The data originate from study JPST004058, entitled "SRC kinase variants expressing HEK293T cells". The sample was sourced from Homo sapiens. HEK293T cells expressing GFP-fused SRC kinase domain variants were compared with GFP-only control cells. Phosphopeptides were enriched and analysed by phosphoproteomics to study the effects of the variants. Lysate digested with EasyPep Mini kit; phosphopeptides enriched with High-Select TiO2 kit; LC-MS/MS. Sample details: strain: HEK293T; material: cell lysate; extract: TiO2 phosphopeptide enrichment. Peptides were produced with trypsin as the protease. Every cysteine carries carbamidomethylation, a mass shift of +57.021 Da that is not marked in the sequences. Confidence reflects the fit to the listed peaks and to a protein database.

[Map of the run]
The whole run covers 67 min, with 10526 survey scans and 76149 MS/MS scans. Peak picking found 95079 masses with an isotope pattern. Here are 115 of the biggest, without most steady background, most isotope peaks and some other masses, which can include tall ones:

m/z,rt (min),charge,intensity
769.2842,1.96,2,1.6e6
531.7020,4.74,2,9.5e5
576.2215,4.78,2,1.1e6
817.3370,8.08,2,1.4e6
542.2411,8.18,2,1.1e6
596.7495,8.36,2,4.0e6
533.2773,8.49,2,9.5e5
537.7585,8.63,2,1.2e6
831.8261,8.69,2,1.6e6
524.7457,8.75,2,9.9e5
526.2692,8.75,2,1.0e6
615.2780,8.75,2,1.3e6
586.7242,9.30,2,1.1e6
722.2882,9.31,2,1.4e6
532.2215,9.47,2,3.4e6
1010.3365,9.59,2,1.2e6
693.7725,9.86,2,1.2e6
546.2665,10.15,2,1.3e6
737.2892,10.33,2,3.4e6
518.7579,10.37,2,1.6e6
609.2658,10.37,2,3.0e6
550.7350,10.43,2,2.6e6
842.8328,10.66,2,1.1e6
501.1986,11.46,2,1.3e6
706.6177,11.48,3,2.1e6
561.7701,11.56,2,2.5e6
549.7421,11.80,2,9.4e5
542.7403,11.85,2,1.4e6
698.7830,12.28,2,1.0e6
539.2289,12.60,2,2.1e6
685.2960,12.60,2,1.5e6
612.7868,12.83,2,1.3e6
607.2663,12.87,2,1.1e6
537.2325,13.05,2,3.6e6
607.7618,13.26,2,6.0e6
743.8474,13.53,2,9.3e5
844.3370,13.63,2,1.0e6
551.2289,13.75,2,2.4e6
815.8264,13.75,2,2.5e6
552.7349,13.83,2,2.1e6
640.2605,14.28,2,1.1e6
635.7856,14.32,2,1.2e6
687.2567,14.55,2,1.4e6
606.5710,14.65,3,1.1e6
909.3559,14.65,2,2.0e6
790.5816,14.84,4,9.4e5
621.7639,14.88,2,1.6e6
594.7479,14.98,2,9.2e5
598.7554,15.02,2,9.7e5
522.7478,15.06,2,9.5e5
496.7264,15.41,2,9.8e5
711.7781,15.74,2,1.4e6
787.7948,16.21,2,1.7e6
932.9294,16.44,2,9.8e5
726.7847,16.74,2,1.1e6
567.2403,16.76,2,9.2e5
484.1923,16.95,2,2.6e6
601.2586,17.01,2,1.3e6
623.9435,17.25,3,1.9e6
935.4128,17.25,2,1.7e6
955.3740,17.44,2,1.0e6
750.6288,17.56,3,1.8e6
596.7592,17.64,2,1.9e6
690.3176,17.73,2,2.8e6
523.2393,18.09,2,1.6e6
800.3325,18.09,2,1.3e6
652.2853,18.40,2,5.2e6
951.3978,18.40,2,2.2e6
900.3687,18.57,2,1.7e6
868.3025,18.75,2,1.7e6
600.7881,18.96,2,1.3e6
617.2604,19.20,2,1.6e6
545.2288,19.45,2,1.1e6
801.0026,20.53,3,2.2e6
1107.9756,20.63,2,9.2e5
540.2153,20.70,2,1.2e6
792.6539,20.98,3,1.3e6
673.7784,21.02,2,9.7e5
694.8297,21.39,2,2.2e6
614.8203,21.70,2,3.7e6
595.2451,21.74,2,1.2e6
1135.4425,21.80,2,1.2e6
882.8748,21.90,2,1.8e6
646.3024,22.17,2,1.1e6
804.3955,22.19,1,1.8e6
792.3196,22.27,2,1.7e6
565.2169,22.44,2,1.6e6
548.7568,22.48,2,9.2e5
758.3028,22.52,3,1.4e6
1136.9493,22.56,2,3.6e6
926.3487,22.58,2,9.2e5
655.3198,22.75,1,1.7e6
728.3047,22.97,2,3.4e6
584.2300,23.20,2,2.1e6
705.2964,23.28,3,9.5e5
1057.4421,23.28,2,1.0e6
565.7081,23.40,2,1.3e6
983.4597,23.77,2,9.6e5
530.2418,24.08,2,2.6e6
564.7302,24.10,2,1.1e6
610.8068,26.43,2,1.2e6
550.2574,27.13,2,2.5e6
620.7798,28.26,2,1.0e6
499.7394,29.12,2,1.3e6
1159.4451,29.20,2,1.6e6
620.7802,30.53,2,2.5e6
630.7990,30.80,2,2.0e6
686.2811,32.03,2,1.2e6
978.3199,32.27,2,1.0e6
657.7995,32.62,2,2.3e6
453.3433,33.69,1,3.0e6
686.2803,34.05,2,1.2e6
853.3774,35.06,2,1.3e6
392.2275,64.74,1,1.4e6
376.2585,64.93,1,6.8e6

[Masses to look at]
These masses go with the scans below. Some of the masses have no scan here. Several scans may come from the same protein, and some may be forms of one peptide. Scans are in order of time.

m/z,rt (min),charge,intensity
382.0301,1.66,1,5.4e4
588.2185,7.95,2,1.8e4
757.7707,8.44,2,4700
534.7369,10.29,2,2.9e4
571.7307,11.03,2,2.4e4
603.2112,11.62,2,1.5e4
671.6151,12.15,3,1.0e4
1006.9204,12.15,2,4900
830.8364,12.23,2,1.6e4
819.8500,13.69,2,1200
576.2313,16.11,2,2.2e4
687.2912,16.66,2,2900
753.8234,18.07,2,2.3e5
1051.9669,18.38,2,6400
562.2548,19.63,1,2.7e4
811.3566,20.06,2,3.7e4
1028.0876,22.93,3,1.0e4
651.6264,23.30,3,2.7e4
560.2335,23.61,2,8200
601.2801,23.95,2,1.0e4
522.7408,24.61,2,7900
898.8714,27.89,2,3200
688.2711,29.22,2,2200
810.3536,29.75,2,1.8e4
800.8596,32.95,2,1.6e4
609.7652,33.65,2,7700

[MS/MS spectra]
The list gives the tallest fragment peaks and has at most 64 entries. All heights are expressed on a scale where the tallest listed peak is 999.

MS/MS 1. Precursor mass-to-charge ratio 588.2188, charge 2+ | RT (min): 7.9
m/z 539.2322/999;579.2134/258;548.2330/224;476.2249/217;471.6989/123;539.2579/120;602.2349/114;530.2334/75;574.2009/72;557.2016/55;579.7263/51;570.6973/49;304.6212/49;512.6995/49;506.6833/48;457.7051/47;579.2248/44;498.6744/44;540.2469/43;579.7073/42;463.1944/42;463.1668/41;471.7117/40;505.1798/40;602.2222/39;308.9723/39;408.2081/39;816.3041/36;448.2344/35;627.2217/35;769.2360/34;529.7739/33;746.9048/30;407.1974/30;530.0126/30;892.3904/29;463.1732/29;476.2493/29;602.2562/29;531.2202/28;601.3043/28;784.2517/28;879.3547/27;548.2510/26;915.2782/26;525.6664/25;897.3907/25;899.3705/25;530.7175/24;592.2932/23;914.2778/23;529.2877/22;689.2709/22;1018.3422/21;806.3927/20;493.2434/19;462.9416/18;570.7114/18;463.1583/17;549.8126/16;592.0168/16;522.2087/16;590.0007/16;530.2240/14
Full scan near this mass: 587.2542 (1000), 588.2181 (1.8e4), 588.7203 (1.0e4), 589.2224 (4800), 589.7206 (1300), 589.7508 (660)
Top hit: YSRS[+79.9663]PY[+79.9663]SR
Confidence: 98%
Peaks accounted for: 407.20 -> b3+, 457.71 -> y7-H3PO4++, 463.17 -> y6++, 476.22 -> b4-H3PO4+, 505.18 -> y3+, 506.68 -> y7++, 539.23 -> p-H3PO4++, 574.20 -> b4+, 579.21 -> p-H2O++, 579.71 -> p-NH3++, 602.23 -> y4+, 769.24 -> y5+, 816.30 -> b6-H3PO4+, 914.28 -> b6+, 915.28 -> b6+ isotope

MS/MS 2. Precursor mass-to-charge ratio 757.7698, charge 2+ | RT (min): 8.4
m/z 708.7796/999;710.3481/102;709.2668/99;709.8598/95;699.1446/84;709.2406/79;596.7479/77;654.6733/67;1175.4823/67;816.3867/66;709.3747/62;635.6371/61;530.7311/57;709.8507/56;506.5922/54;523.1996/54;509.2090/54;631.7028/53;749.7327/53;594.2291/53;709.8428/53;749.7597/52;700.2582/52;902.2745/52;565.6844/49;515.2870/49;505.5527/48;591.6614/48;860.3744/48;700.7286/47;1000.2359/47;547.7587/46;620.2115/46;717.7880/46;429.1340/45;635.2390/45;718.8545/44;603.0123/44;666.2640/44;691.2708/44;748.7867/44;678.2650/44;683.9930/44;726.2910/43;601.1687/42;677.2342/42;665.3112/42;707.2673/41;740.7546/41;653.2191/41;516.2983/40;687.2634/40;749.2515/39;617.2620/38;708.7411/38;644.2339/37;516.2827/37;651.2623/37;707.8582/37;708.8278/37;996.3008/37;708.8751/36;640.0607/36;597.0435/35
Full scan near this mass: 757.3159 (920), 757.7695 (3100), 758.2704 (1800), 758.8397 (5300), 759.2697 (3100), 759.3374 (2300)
Top hit: DS[+79.9663]GDEDGEDPDKR
Confidence: 30%
Peaks accounted for: 515.29 -> y4+, 530.73 -> y9++, 601.17 -> b6-H3PO4+, 651.26 -> y12-H3PO4++, 699.14 -> b6+, 700.26 -> y12++, 708.78 -> p-H3PO4++, 749.25 -> p-NH3++, 749.76 -> p-NH3++ isotope, 816.39 -> y7+, 902.27 -> b9-H3PO4+, 1000.24 -> b9+, 1175.48 -> y10+

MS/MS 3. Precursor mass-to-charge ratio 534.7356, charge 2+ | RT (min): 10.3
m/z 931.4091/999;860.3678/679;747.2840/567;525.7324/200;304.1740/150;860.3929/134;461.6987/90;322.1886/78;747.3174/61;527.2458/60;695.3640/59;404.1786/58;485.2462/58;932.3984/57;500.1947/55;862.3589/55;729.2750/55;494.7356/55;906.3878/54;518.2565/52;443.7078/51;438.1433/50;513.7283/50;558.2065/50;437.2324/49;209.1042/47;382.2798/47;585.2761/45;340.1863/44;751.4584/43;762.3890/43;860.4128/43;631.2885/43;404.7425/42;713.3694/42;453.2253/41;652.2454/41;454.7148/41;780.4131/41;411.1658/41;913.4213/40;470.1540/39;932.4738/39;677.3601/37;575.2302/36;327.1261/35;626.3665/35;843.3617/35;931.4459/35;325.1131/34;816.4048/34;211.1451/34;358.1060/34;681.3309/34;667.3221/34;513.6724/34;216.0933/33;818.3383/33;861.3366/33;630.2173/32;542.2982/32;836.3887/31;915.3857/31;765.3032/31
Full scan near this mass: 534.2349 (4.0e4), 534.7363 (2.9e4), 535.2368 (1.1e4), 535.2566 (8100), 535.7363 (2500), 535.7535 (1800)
Top hit: HALSY[+79.9663]NQR
Confidence: 95%
Peaks accounted for: 209.10 -> b2+, 304.17 -> b3-H2O+, 322.19 -> b3+, 525.73 -> p-H2O++, 652.25 -> b5+, 729.28 -> y5-H2O+, 747.28 -> y5+, 860.37 -> y6+, 931.41 -> y7+

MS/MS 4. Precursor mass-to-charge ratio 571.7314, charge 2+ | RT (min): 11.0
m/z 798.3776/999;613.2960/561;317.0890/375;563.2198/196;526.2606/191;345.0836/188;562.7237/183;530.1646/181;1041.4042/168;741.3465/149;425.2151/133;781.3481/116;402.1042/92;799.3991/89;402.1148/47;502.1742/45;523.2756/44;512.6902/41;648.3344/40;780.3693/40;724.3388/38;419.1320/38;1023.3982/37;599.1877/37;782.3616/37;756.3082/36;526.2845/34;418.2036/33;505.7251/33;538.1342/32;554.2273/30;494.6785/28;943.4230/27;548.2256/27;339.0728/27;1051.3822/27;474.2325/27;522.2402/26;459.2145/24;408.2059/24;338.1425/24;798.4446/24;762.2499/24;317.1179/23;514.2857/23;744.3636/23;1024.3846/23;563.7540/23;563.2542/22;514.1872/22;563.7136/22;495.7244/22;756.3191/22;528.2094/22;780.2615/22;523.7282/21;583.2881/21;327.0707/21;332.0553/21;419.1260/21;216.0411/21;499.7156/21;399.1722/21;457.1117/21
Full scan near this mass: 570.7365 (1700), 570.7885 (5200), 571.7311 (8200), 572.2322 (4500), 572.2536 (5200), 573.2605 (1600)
Top hit: TY[+79.9663]GQSTYSR
Confidence: 99%
Peaks accounted for: 216.04 -> Y(ph) immonium, 317.09 -> a2+, 327.07 -> b2-H2O+, 345.08 -> b2+, 402.10 -> b3+, 425.22 -> y3+, 512.69 -> y8-NH3++, 526.26 -> y4+, 530.16 -> b4+, 562.72 -> p-H2O++, 563.22 -> p-NH3++, 599.19 -> b5-H2O+, 613.30 -> y5+, 724.34 -> y6-NH3+, 741.35 -> y6+, 780.37 -> y7-H2O+, 781.35 -> y7-NH3+, 798.38 -> y7+, 1023.40 -> y8-H2O+, 1024.38 -> y8-NH3+, 1041.40 -> y8+

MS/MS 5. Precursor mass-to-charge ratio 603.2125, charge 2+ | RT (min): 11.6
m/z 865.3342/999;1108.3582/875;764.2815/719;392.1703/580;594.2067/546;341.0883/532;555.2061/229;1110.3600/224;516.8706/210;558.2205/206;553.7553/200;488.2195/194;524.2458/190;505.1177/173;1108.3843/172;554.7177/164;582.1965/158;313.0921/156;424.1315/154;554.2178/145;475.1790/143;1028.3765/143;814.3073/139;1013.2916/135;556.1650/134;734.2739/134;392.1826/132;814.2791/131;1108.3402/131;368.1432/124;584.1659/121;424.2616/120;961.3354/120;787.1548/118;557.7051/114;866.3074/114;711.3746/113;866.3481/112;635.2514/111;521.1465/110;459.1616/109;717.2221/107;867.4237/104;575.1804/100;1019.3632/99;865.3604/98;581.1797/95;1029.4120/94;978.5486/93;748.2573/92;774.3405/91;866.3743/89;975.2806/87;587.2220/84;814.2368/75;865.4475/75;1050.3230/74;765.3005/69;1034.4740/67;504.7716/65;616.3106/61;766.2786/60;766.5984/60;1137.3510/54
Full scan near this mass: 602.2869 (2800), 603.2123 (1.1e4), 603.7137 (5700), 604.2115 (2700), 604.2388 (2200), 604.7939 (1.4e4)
Top hit: PY[+79.9663]TCPDCGR
Confidence: 95%
Peaks accounted for: 313.09 -> a2+, 341.09 -> b2+, 392.17 -> y3+, 424.13 -> b3-H2O+, 505.12 -> internal-Y[+79.9663]TC, 554.22 -> p-H3PO4++, 554.72 -> p-H3PO4++ isotope, 587.22 -> y5-NH3+, 594.21 -> p-H2O++, 764.28 -> y6+, 814.24 -> b6+, 865.33 -> y7+, 1013.29 -> b8-H2O+, 1108.36 -> y8+

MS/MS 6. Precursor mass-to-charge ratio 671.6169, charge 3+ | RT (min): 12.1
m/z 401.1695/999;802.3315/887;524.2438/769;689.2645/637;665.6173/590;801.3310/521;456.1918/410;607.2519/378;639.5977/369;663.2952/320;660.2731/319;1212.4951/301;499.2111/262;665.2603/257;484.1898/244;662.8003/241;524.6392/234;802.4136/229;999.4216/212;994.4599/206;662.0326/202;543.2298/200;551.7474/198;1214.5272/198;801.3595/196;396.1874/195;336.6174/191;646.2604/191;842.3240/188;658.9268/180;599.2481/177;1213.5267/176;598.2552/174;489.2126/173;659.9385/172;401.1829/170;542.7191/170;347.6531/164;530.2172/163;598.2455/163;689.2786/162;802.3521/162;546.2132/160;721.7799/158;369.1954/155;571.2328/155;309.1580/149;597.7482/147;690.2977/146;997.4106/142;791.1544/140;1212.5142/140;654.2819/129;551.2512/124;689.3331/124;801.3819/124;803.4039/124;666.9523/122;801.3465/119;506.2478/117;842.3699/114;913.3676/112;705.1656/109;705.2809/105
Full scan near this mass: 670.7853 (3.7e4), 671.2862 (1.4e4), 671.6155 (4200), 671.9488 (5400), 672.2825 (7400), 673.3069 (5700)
Top hit: ERECNPPNSQPASY[+79.9663]QR
Confidence: 90%
Peaks accounted for: 309.16 -> internal-NPP, 336.62 -> b5-NH3++, 396.19 -> internal-PPNS, 401.17 -> y6++, 456.19 -> y7-H2O++, 499.21 -> b8++, 524.24 -> internal-PPNSQ, 542.72 -> b9++, 546.21 -> y3+, 597.75 -> b10-H2O++, 598.25 -> b10-NH3++, 598.26 -> b10-H2O++ isotope, 654.28 -> y11-NH3++, 662.80 -> y11++, 665.62 -> p-H2O+++, 689.26 -> b5+, 801.33 -> y6+, 997.41 -> b8+, 1212.51 -> b10+, 1213.53 -> b10+ isotope, 1214.53 -> b10+ 2nd isotope

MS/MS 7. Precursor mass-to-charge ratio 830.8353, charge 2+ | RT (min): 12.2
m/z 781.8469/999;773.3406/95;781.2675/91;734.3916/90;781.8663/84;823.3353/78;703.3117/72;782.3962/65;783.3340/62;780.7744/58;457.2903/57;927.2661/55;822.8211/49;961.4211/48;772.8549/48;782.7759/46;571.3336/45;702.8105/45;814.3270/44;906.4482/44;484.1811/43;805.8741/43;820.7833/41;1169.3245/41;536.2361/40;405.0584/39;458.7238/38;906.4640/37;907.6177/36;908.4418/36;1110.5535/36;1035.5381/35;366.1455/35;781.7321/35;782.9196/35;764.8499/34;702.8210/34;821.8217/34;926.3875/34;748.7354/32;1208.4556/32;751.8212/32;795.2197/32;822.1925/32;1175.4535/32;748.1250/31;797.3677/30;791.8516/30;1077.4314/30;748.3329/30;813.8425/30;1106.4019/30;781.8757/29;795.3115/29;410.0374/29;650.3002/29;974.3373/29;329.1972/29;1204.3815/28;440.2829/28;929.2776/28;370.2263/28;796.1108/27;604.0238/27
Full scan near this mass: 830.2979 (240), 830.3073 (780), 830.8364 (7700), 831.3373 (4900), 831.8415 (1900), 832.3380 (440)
Top hit: ASGS[+79.9663]ENEGDYNPGRK
Confidence: 85%
Peaks accounted for: 457.29 -> y4+, 571.33 -> y5+, 702.81 -> y13-H3PO4++, 703.31 -> y13-H3PO4++ isotope, 734.39 -> y6+, 781.85 -> p-H3PO4++, 795.22 -> b8-NH3+, 795.31 -> y14++, 821.82 -> p-H2O++, 906.45 -> y8+, 927.27 -> b9+, 1106.40 -> b11-H3PO4+, 1204.38 -> b11+

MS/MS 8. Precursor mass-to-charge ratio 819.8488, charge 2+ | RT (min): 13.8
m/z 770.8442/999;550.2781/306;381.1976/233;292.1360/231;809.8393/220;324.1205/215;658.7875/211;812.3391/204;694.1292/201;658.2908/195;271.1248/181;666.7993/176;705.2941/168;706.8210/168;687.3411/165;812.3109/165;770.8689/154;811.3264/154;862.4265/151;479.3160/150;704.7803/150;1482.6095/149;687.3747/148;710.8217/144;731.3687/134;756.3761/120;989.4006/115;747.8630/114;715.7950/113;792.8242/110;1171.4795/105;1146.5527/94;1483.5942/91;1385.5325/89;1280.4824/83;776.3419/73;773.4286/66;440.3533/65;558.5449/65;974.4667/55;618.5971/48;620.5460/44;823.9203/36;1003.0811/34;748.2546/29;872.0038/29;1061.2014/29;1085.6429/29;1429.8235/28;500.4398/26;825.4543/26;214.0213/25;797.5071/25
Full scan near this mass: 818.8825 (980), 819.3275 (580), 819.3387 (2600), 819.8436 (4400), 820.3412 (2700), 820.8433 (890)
Top hit: RPPKS[+79.9663]PEEEGQMSS
Confidence: 80%
Other contenders: RPPKSPEEEGQMS[+79.9663]S, 10%
Positional isomers that this scan does not fully resolve.
Fragments explained for the first candidate: 324.12 -> y3+, 479.32 -> b4+, 658.29 -> b11++, 658.79 -> b11++ isotope, 770.87 -> p-H3PO4++, 811.33 -> p-NH3++, 1385.53 -> y12+, 1482.61 -> y13+

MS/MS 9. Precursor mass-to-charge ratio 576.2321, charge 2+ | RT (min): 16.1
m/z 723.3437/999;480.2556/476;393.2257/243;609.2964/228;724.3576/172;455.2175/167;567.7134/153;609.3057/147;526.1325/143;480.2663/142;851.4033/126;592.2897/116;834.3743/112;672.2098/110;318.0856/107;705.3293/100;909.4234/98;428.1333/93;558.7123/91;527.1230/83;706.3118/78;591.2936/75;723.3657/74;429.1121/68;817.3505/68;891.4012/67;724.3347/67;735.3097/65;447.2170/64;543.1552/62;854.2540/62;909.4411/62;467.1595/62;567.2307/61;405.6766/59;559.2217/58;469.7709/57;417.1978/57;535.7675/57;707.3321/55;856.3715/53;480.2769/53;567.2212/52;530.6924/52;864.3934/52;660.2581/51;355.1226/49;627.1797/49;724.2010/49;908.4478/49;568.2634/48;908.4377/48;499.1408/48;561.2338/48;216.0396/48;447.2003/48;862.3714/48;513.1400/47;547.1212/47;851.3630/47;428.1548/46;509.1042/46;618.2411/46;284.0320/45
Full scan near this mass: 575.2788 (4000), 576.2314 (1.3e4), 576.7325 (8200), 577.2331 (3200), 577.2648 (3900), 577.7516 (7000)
Top hit: Y[+79.9663]GQNESFAR
Confidence: 99%
Peaks accounted for: 216.04 -> a1+, 393.23 -> y3+, 417.20 -> y7-H2O++, 429.11 -> b3+, 480.26 -> y4+, 526.13 -> b4-NH3+, 543.16 -> b4+, 567.22 -> p-H2O++, 567.71 -> p-NH3++, 591.29 -> y5-H2O+, 609.30 -> y5+, 672.21 -> b5+, 705.33 -> y6-H2O+, 706.31 -> y6-NH3+, 723.34 -> y6+, 834.37 -> y7-NH3+, 851.40 -> y7+, 891.40 -> y8-NH3+, 908.44 -> y8+

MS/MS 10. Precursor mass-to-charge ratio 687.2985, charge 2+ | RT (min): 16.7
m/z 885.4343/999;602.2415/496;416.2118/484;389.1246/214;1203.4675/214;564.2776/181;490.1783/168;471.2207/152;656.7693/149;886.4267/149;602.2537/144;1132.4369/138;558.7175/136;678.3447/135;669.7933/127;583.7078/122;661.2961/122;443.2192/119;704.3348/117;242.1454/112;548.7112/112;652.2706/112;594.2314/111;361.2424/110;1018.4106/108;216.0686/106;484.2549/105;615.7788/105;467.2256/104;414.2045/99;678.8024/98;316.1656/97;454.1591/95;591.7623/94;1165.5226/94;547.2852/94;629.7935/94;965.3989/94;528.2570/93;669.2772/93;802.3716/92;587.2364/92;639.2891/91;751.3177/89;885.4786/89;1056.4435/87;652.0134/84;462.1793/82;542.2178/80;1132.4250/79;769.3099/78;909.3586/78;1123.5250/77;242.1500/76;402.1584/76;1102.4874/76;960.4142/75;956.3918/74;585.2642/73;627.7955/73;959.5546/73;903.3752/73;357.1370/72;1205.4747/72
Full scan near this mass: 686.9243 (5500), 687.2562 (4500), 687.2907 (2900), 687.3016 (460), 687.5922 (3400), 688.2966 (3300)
Top hit: AVAN[+0.9840]GGTAS[+79.9663]PEYR
Confidence: 75%
Peaks accounted for: 242.15 -> b3+, 414.20 -> b5+, 467.23 -> y3+, 471.22 -> b6+, 564.28 -> y4+, 602.24 -> y11++, 704.33 -> y6-H3PO4+, 1132.43 -> y10+, 1203.47 -> y11+

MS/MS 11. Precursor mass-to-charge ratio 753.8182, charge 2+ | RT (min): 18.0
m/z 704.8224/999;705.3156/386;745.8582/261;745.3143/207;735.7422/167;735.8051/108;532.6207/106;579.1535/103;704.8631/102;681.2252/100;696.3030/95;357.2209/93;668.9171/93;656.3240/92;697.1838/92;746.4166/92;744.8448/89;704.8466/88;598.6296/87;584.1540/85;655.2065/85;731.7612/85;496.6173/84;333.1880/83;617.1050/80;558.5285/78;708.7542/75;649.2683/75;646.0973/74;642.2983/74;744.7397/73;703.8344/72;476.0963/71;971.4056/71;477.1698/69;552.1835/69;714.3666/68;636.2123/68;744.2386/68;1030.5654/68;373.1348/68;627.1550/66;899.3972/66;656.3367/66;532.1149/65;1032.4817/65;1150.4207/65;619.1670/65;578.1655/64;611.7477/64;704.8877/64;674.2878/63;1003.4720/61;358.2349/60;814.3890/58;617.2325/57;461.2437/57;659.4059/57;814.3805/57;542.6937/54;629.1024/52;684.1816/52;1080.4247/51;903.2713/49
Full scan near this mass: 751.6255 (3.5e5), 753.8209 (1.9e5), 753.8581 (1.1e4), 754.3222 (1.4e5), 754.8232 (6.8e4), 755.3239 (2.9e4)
Top hit: SIRPDNMSEY[+79.9663]SK
Confidence: 80%
Other contenders: SIRPDNMS[+79.9663]EYSK, 5%
Positional isomers that this scan does not fully resolve.
Fragments explained for the first candidate: 357.22 -> b3+, 477.17 -> y3+, 704.82 -> p-H3PO4++, 745.31 -> p-NH3++, 814.39 -> b7+, 1150.42 -> y9+

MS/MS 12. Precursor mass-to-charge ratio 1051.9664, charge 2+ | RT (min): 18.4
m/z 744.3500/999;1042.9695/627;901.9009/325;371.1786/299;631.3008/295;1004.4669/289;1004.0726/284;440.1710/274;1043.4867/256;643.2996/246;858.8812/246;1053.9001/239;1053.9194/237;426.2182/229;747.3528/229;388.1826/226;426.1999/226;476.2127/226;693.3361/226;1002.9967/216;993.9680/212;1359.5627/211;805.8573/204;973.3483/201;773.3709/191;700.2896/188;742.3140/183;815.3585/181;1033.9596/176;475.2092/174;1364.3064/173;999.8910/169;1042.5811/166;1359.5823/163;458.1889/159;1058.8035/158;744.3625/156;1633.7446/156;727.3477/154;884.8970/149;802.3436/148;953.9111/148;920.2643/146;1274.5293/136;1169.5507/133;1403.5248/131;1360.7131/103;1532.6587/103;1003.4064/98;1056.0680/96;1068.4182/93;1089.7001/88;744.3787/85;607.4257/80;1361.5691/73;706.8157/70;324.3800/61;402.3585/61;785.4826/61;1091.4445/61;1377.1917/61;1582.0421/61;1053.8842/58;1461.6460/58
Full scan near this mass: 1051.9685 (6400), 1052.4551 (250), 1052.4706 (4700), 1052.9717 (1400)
Top hit: SNVSSPATPTASSSSSTT[+79.9663]PTR
Confidence: 45%
Other contenders: SNVSSPATPTASSSSS[+79.9663]TTPTR, 15%; SNVSSPATPTASSSSSTTPT[+79.9663]R, 10%; SNVSSPATPTASSSSST[+79.9663]TPTR, 5%
Positional isomers that this scan does not fully resolve.
Fragments explained for the first candidate: 388.18 -> b4+, 458.19 -> b5-NH3+, 475.21 -> b5+, 631.30 -> y13-H3PO4++, 643.30 -> b7+, 742.31 -> y6+, 744.35 -> b8+, 805.86 -> y16-H2O++, 901.90 -> y18++, 1003.00 -> p-H3PO4++, 1003.41 -> y9+, 1042.97 -> p-H2O++, 1169.55 -> b13-H2O+, 1359.58 -> y13+, 1532.66 -> b17-NH3+

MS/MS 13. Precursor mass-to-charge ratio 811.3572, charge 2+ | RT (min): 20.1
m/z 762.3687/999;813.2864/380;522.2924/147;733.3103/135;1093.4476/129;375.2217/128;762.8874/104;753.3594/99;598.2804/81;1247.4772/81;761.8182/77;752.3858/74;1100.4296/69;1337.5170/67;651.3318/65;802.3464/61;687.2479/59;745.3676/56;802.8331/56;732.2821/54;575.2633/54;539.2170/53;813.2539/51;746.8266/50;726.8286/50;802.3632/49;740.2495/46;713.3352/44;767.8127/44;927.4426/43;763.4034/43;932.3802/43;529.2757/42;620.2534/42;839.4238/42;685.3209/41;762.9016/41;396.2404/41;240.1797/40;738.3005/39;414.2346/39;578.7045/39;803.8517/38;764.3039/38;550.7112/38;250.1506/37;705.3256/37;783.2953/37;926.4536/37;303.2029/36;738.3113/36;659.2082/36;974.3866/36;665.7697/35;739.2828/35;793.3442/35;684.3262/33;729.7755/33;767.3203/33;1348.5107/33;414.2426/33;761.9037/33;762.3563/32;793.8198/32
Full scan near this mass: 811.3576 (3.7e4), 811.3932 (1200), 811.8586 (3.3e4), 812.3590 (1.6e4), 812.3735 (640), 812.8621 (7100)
Top hit: VGKEDS[+79.9663]SSTEFVEK
Confidence: 85%
Other contenders: VGKEDSS[+79.9663]STEFVEK, 10%
Positional isomers that this scan does not fully resolve.
Fragments explained for the first candidate: 375.22 -> y3+, 414.23 -> b4+, 522.29 -> y4+, 550.71 -> b10++, 575.26 -> b11-H3PO4++, 598.28 -> b6-H3PO4+, 651.33 -> y5+, 684.33 -> y12-H3PO4++, 685.32 -> b7-H3PO4+, 729.78 -> b13-NH3++, 733.31 -> y12++, 738.30 -> b13++, 752.39 -> y6+, 761.82 -> y13++, 762.37 -> p-H3PO4++, 783.30 -> b7+, 802.35 -> p-H2O++, 802.83 -> p-NH3++, 839.42 -> y7+, 926.45 -> y8+, 1093.45 -> y9+, 1100.43 -> b10+, 1247.48 -> b11+, 1337.52 -> y11+

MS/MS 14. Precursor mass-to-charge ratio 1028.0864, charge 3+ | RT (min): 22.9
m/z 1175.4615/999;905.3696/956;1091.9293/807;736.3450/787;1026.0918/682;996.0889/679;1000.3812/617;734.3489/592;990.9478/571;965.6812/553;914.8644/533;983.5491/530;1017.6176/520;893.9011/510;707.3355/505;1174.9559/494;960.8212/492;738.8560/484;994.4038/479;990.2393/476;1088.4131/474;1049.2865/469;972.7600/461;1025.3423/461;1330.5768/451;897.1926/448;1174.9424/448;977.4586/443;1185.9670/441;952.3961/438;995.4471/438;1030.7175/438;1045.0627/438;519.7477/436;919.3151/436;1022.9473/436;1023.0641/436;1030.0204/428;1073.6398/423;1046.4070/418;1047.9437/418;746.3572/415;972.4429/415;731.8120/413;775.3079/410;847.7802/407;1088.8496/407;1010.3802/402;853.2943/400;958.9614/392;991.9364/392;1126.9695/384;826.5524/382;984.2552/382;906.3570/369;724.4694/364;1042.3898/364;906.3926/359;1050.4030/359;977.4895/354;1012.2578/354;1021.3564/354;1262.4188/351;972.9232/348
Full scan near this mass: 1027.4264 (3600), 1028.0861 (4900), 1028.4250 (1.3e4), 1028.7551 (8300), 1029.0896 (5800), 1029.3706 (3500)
Top hit: EDKS[+79.9663]PSEESAPTTS[+79.9663]PESVSGSVPSSGSSGR
Confidence: 10%
Other contenders: EDKS[+79.9663]PSEES[+79.9663]APTTSPESVSGSVPSSGSSGR, 10%; EDKS[+79.9663]PS[+79.9663]EESAPTTSPESVSGSVPSSGSSGR, 5%
Positional isomers that this scan does not fully resolve.
Fragments explained for the first candidate: 734.35 -> y8+, 738.86 -> y16++, 853.29 -> b7+, 977.46 -> y11+, 1174.96 -> b22++, 1175.46 -> b22++ isotope

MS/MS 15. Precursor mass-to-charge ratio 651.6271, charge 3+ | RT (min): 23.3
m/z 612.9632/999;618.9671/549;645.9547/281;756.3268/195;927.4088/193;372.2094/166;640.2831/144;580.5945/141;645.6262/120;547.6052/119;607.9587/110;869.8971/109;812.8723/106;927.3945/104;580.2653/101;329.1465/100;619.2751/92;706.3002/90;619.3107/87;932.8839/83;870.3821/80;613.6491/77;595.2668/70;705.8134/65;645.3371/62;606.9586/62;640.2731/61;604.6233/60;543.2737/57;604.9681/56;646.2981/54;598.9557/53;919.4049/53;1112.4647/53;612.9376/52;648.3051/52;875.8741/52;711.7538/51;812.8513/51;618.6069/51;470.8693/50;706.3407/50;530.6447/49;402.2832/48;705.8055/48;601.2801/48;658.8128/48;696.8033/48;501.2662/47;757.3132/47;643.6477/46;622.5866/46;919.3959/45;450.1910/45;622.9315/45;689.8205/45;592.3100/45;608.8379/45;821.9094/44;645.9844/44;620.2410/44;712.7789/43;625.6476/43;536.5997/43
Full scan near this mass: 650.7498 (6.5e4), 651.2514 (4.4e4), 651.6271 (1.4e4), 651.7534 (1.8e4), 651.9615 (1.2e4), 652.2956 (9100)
Top hit: VDNLTY[+79.9663]RTS[+79.9663]PDSLRR
Confidence: 65%
Other contenders: VDNLTYRT[+79.9663]S[+79.9663]PDSLRR, 15%; VDNLTY[+79.9663]RT[+79.9663]SPDSLRR, 5%
Positional isomers that this scan does not fully resolve.
Fragments explained for the first candidate: 329.15 -> b3+, 372.21 -> y6++, 543.27 -> b5+, 580.27 -> y13+++, 580.59 -> y13+++ isotope, 618.61 -> y14+++, 618.97 -> p-H3PO4+++, 645.63 -> p-H2O+++, 645.95 -> p-NH3+++, 696.80 -> y10-H2O++, 705.81 -> y10++, 706.30 -> b12-H3PO4++, 756.33 -> y11++, 812.87 -> y12++, 869.90 -> y13++, 927.39 -> y14++, 1112.46 -> b9-H3PO4+

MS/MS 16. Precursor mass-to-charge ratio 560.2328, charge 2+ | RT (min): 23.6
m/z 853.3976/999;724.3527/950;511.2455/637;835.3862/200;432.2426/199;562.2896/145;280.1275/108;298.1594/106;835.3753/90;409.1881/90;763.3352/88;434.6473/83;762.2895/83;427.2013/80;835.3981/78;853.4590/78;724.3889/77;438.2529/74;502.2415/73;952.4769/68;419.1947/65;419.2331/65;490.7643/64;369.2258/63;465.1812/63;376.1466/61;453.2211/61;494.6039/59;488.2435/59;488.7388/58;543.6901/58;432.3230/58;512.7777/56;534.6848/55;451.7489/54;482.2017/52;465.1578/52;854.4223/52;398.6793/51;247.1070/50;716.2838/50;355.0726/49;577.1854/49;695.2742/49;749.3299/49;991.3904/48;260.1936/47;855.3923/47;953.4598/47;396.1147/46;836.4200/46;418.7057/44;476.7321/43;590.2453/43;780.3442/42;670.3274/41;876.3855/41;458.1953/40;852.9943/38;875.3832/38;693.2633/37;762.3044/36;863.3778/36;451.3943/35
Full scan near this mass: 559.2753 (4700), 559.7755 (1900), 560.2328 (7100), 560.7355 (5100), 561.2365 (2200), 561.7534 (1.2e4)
Top hit: S[+79.9663]VEYEGDLK
Confidence: 99%
Peaks accounted for: 260.19 -> y2+, 396.11 -> b3+, 427.20 -> y7++, 432.24 -> y4+, 465.16 -> internal-YEGD, 476.73 -> y8++, 511.25 -> p-H3PO4++, 590.25 -> b5-H3PO4+, 724.35 -> y6+, 762.29 -> b7-H3PO4+, 835.39 -> y7-H2O+, 853.40 -> y7+, 875.38 -> b8-H3PO4+, 876.39 -> b8-H3PO4+ isotope, 952.48 -> y8+

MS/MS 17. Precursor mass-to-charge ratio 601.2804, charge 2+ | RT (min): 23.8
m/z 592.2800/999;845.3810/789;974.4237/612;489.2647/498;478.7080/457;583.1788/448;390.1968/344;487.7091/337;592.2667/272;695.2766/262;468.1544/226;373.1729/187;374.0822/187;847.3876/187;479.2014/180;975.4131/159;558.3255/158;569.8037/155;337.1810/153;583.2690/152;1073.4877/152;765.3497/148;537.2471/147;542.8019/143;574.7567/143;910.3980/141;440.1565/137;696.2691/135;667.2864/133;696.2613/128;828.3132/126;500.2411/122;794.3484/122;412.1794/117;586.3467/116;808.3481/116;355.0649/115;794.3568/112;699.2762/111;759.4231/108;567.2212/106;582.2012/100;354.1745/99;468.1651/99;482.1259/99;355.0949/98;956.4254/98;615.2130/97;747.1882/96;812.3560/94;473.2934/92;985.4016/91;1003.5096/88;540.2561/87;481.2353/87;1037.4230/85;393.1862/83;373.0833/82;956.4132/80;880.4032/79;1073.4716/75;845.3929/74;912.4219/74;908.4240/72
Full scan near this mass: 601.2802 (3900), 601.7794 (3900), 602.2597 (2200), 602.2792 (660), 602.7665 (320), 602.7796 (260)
Top hit: QVEY[+79.9663]LVNEK
Confidence: 99%
Peaks accounted for: 373.17 -> y3-NH3+, 390.20 -> y3+, 478.71 -> y7-H2O++, 479.20 -> y7-NH3++, 487.71 -> y7++, 489.26 -> y4+, 537.25 -> y8++, 583.18 -> b4-NH3+, 695.28 -> b5-H2O+, 696.26 -> b5-NH3+, 794.35 -> b6-H2O+, 812.36 -> b6+, 845.38 -> y6+, 956.41 -> y7-H2O+, 974.42 -> y7+, 1037.42 -> b8-H2O+, 1073.49 -> y8+

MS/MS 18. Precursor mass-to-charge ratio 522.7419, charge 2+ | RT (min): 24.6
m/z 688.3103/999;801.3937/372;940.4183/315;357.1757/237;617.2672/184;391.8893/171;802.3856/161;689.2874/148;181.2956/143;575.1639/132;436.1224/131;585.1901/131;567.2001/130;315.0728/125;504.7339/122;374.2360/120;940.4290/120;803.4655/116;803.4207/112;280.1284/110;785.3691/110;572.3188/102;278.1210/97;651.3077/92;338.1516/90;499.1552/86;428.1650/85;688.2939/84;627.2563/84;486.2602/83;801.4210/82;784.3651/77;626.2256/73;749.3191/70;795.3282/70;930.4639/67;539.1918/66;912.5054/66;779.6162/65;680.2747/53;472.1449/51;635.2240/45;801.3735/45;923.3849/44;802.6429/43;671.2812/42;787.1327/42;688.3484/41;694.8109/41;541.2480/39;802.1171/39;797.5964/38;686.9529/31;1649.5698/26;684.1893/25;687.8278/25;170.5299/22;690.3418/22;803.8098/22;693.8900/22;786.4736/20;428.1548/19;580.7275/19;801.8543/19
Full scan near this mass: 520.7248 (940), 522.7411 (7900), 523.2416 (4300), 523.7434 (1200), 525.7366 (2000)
Top hit: NEIAY[+79.9663]LNK
Confidence: 98%
Peaks accounted for: 357.18 -> b3+, 374.24 -> y3+, 428.15 -> internal-IAY[+79.9663], 617.27 -> y4+, 671.28 -> y5-NH3+, 688.31 -> y5+, 784.37 -> y6-NH3+, 801.39 -> y6+

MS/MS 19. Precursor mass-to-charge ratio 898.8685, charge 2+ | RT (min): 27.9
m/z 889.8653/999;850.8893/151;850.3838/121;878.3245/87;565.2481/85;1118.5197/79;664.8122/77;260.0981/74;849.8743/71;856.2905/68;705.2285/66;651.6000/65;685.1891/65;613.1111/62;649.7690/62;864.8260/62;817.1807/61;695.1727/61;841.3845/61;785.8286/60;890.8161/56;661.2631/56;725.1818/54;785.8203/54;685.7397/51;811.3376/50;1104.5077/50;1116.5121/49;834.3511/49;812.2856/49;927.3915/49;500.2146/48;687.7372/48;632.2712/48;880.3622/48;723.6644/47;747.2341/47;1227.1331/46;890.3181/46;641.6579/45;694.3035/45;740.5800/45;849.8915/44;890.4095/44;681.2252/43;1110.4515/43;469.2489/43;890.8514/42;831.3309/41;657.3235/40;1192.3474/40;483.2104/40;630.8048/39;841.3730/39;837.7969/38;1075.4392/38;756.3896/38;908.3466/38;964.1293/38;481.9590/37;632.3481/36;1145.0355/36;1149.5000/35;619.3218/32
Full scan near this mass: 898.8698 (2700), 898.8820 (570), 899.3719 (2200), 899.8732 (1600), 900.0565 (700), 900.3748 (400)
Top hit: EPCIT[+79.9663]PSGITY[+79.9663]DRK
Confidence: 70%
Other contenders: EPCIT[+79.9663]PSGIT[+79.9663]YDRK, 5%; EPCITPSGIT[+79.9663]Y[+79.9663]DRK, 5%
Positional isomers that this scan does not fully resolve.
Fragments explained for the first candidate: 500.21 -> b4+, 661.26 -> y4+, 681.23 -> b5+, 785.82 -> y12++, 834.35 -> y13++, 849.87 -> p-H3PO4++, 889.87 -> p-H2O++, 1116.51 -> y9+

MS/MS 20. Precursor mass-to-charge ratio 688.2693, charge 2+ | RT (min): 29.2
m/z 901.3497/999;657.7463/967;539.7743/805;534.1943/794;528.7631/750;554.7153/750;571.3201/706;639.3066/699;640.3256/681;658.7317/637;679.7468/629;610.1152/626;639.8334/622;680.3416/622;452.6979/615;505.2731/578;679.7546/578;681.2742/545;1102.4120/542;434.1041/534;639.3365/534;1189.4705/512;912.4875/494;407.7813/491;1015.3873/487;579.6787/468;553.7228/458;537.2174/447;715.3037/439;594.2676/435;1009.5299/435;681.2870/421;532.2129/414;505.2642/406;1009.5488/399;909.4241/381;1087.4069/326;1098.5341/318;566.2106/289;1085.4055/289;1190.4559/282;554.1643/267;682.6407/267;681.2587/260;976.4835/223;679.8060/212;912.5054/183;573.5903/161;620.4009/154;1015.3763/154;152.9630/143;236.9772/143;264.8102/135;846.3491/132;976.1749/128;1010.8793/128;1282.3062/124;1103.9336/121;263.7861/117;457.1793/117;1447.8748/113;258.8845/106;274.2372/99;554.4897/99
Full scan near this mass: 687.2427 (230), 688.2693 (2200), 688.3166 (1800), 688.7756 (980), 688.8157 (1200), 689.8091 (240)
Top hit: WSSNGYFY[+79.9663]SGK
Confidence: 99%
Peaks accounted for: 457.18 -> b4-H2O+, 532.21 -> b5+, 534.19 -> y4+, 679.75 -> p-NH3++, 681.26 -> y5+, 901.35 -> y7+, 1015.39 -> y8+, 1085.41 -> y9-NH3+, 1102.41 -> y9+, 1189.47 -> y10+

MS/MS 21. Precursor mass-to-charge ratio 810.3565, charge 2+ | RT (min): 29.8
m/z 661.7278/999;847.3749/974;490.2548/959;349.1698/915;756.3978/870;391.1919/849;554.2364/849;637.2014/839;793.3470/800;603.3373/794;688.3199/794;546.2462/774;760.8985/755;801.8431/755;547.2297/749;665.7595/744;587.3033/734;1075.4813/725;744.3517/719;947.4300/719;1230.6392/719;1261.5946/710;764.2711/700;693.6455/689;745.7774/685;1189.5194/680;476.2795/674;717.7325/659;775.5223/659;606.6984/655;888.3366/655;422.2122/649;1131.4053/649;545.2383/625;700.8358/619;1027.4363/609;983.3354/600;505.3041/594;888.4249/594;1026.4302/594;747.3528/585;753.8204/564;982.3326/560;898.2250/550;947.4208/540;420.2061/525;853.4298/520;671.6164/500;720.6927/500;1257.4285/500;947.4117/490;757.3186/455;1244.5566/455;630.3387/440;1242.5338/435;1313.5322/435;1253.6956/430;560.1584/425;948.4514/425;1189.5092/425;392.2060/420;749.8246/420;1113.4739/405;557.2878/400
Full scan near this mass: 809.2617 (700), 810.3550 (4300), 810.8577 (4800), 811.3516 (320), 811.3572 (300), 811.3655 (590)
Top hit: IMDANQTY[+79.9663]LVSER
Confidence: 90%
Other contenders: IMDANQT[+79.9663]YLVSER, 10%
Positional isomers that this scan does not fully resolve.
Fragments explained for the first candidate: 391.19 -> y3+, 490.25 -> y4+, 545.24 -> b5+, 603.34 -> y5+, 753.82 -> y12++, 757.32 -> b7-NH3+, 801.84 -> p-NH3++, 947.42 -> y7+, 1075.48 -> y8+, 1189.52 -> y9+, 1242.53 -> y10-H2O+

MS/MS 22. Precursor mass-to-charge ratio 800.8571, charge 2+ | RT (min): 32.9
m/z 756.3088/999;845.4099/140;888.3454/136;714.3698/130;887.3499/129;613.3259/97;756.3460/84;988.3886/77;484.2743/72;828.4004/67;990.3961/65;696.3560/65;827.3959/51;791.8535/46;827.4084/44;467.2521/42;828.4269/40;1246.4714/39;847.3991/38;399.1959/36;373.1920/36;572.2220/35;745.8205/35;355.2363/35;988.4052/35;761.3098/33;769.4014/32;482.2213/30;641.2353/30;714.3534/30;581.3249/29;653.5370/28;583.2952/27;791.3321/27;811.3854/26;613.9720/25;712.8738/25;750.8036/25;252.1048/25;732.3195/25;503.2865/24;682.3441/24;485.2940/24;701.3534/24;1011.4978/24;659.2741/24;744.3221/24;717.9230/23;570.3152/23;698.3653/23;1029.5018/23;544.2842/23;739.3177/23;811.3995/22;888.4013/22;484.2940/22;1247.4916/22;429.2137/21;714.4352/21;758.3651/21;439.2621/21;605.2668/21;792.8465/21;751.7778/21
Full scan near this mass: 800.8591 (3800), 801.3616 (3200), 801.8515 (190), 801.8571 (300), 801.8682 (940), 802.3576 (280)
Top hit: LQLEETMPSPY[+79.9663]GR
Confidence: 99%
Peaks accounted for: 355.24 -> b3+, 467.25 -> b4-NH3+, 484.27 -> b4+, 572.22 -> y4+, 613.33 -> b5+, 641.24 -> y5-H2O+, 696.36 -> b6-H2O+, 714.37 -> b6+, 744.32 -> y12++, 756.31 -> y6+, 791.85 -> p-H2O++, 827.40 -> b7-H2O+, 845.41 -> b7+, 887.35 -> y7+, 888.35 -> y7+ isotope, 988.39 -> y8+, 1011.50 -> b9-H2O+, 1029.50 -> b9+, 1246.47 -> y10+

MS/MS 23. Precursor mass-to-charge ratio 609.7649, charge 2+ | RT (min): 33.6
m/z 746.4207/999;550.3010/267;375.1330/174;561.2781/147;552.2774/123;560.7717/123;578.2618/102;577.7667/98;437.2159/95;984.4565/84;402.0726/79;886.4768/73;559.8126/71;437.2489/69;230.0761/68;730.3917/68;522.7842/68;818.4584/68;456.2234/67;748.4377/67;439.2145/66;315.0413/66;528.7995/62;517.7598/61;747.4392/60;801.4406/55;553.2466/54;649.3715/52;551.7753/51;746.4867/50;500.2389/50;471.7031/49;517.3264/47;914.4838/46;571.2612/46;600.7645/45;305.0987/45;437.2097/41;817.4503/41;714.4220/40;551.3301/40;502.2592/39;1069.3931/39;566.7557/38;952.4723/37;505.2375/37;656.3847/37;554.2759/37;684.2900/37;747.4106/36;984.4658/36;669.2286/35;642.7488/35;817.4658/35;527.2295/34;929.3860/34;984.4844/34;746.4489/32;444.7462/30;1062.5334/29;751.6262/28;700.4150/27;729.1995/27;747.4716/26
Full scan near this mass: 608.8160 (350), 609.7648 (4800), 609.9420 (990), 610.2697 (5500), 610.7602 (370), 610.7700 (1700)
Top hit: SM[+15.9949]S[+79.9663]APVIFDR
Confidence: 85%
Other contenders: S[+79.9663]M[+15.9949]SAPVIFDR, 10%
Positional isomers that this scan does not fully resolve.
Fragments explained for the first candidate: 315.04 -> internal-M[+15.9949]S[+79.9663], 375.13 -> b4-H3PO4+, 402.07 -> b3+, 437.22 -> y3+, 550.30 -> y4+, 560.77 -> p-H3PO4++, 561.28 -> p-H3PO4++ isotope, 571.26 -> b6-H3PO4+, 577.77 -> p-CH4SO++, 600.76 -> p-H2O++, 649.37 -> y5+, 669.23 -> b6+, 746.42 -> y6+, 817.45 -> y7+, 886.48 -> y8-H3PO4+, 929.39 -> b8+, 984.46 -> y8+

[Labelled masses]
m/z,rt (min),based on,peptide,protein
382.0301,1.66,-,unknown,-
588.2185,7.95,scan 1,YSRS[+79.9663]PY[+79.9663]SR,SRSF8
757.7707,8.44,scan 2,DS[+79.9663]GDEDGEDPDKR (only a guess),"HDAC2, if the peptide is right"
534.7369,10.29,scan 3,HALSY[+79.9663]NQR,SMC6
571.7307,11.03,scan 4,TY[+79.9663]GQSTYSR,PSMC2
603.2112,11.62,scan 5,PY[+79.9663]TCPDCGR,ZNF787
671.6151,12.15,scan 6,ERECNPPNSQPASY[+79.9663]QR,PPIG
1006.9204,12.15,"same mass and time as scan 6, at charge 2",ERECNPPNSQPASY[+79.9663]QR,PPIG
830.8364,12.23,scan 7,ASGS[+79.9663]ENEGDYNPGRK,TOP2B
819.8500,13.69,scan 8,RPPKS[+79.9663]PEEEGQMSS (site uncertain),SRSF8
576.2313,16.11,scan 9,Y[+79.9663]GQNESFAR,TTK
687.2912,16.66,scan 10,AVAN[+0.9840]GGTAS[+79.9663]PEYR (uncertain),"ARHGEF26, if the peptide is right"
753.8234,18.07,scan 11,SIRPDNMSEY[+79.9663]SK (site uncertain),HDAC2 (or a close relative)
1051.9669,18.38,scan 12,SNVSSPATPTASSSSSTT[+79.9663]PTR (only a guess),"TP53BP1, if the peptide is right"
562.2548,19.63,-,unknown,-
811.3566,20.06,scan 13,VGKEDS[+79.9663]SSTEFVEK (site uncertain),SNX2
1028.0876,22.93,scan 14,EDKS[+79.9663]PSEESAPTTS[+79.9663]PESVSGSVPSSGSSGR (only a guess),"RAD23A, if the peptide is right"
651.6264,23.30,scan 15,VDNLTY[+79.9663]RTS[+79.9663]PDSLRR (site uncertain),SRSF8
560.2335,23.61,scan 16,S[+79.9663]VEYEGDLK,TP53BP1
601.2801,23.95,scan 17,QVEY[+79.9663]LVNEK,GOT1
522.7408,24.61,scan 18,NEIAY[+79.9663]LNK,TTK
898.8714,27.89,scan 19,EPCIT[+79.9663]PSGITY[+79.9663]DRK (uncertain),"STUB1, if the peptide is right"
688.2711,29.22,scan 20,WSSNGYFY[+79.9663]SGK,TP53BP1
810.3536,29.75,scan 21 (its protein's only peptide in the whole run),IMDANQTY[+79.9663]LVSER (site uncertain),FAF2 (rests on one peptide)
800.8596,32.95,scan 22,LQLEETMPSPY[+79.9663]GR,TOP2B
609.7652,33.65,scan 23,SM[+15.9949]S[+79.9663]APVIFDR (site uncertain),SNX2

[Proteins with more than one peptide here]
- Scans 1, 8 and 15: 3 peptides of Serine/arginine-rich splicing factor 8 (SRSF8, Q9BRL6). These scans cover residues 18-32, 155-162 and 269-282 of its 282 residues.
- Scans 7 and 22: 2 peptides of DNA topoisomerase 2-beta (TOP2B, Q02880). These scans cover residues 1228-1240 and 1549-1563 of its 1626 residues.
- Scans 9 and 18: 2 peptides of Dual specificity protein kinase TTK (TTK, P33981). These scans cover residues 103-111 and 570-577 of its 857 residues.
- Scans 13 and 23: 2 peptides of Sorting nexin-2 (SNX2, O60749). These scans cover residues 117-126 and 221-234 of its 519 residues.
- Scans 16 and 20: 2 peptides of TP53-binding protein 1 (TP53BP1, Q12888). These scans cover residues 809-817 and 1495-1505 of its 1972 residues. Scan 12 may belong here too.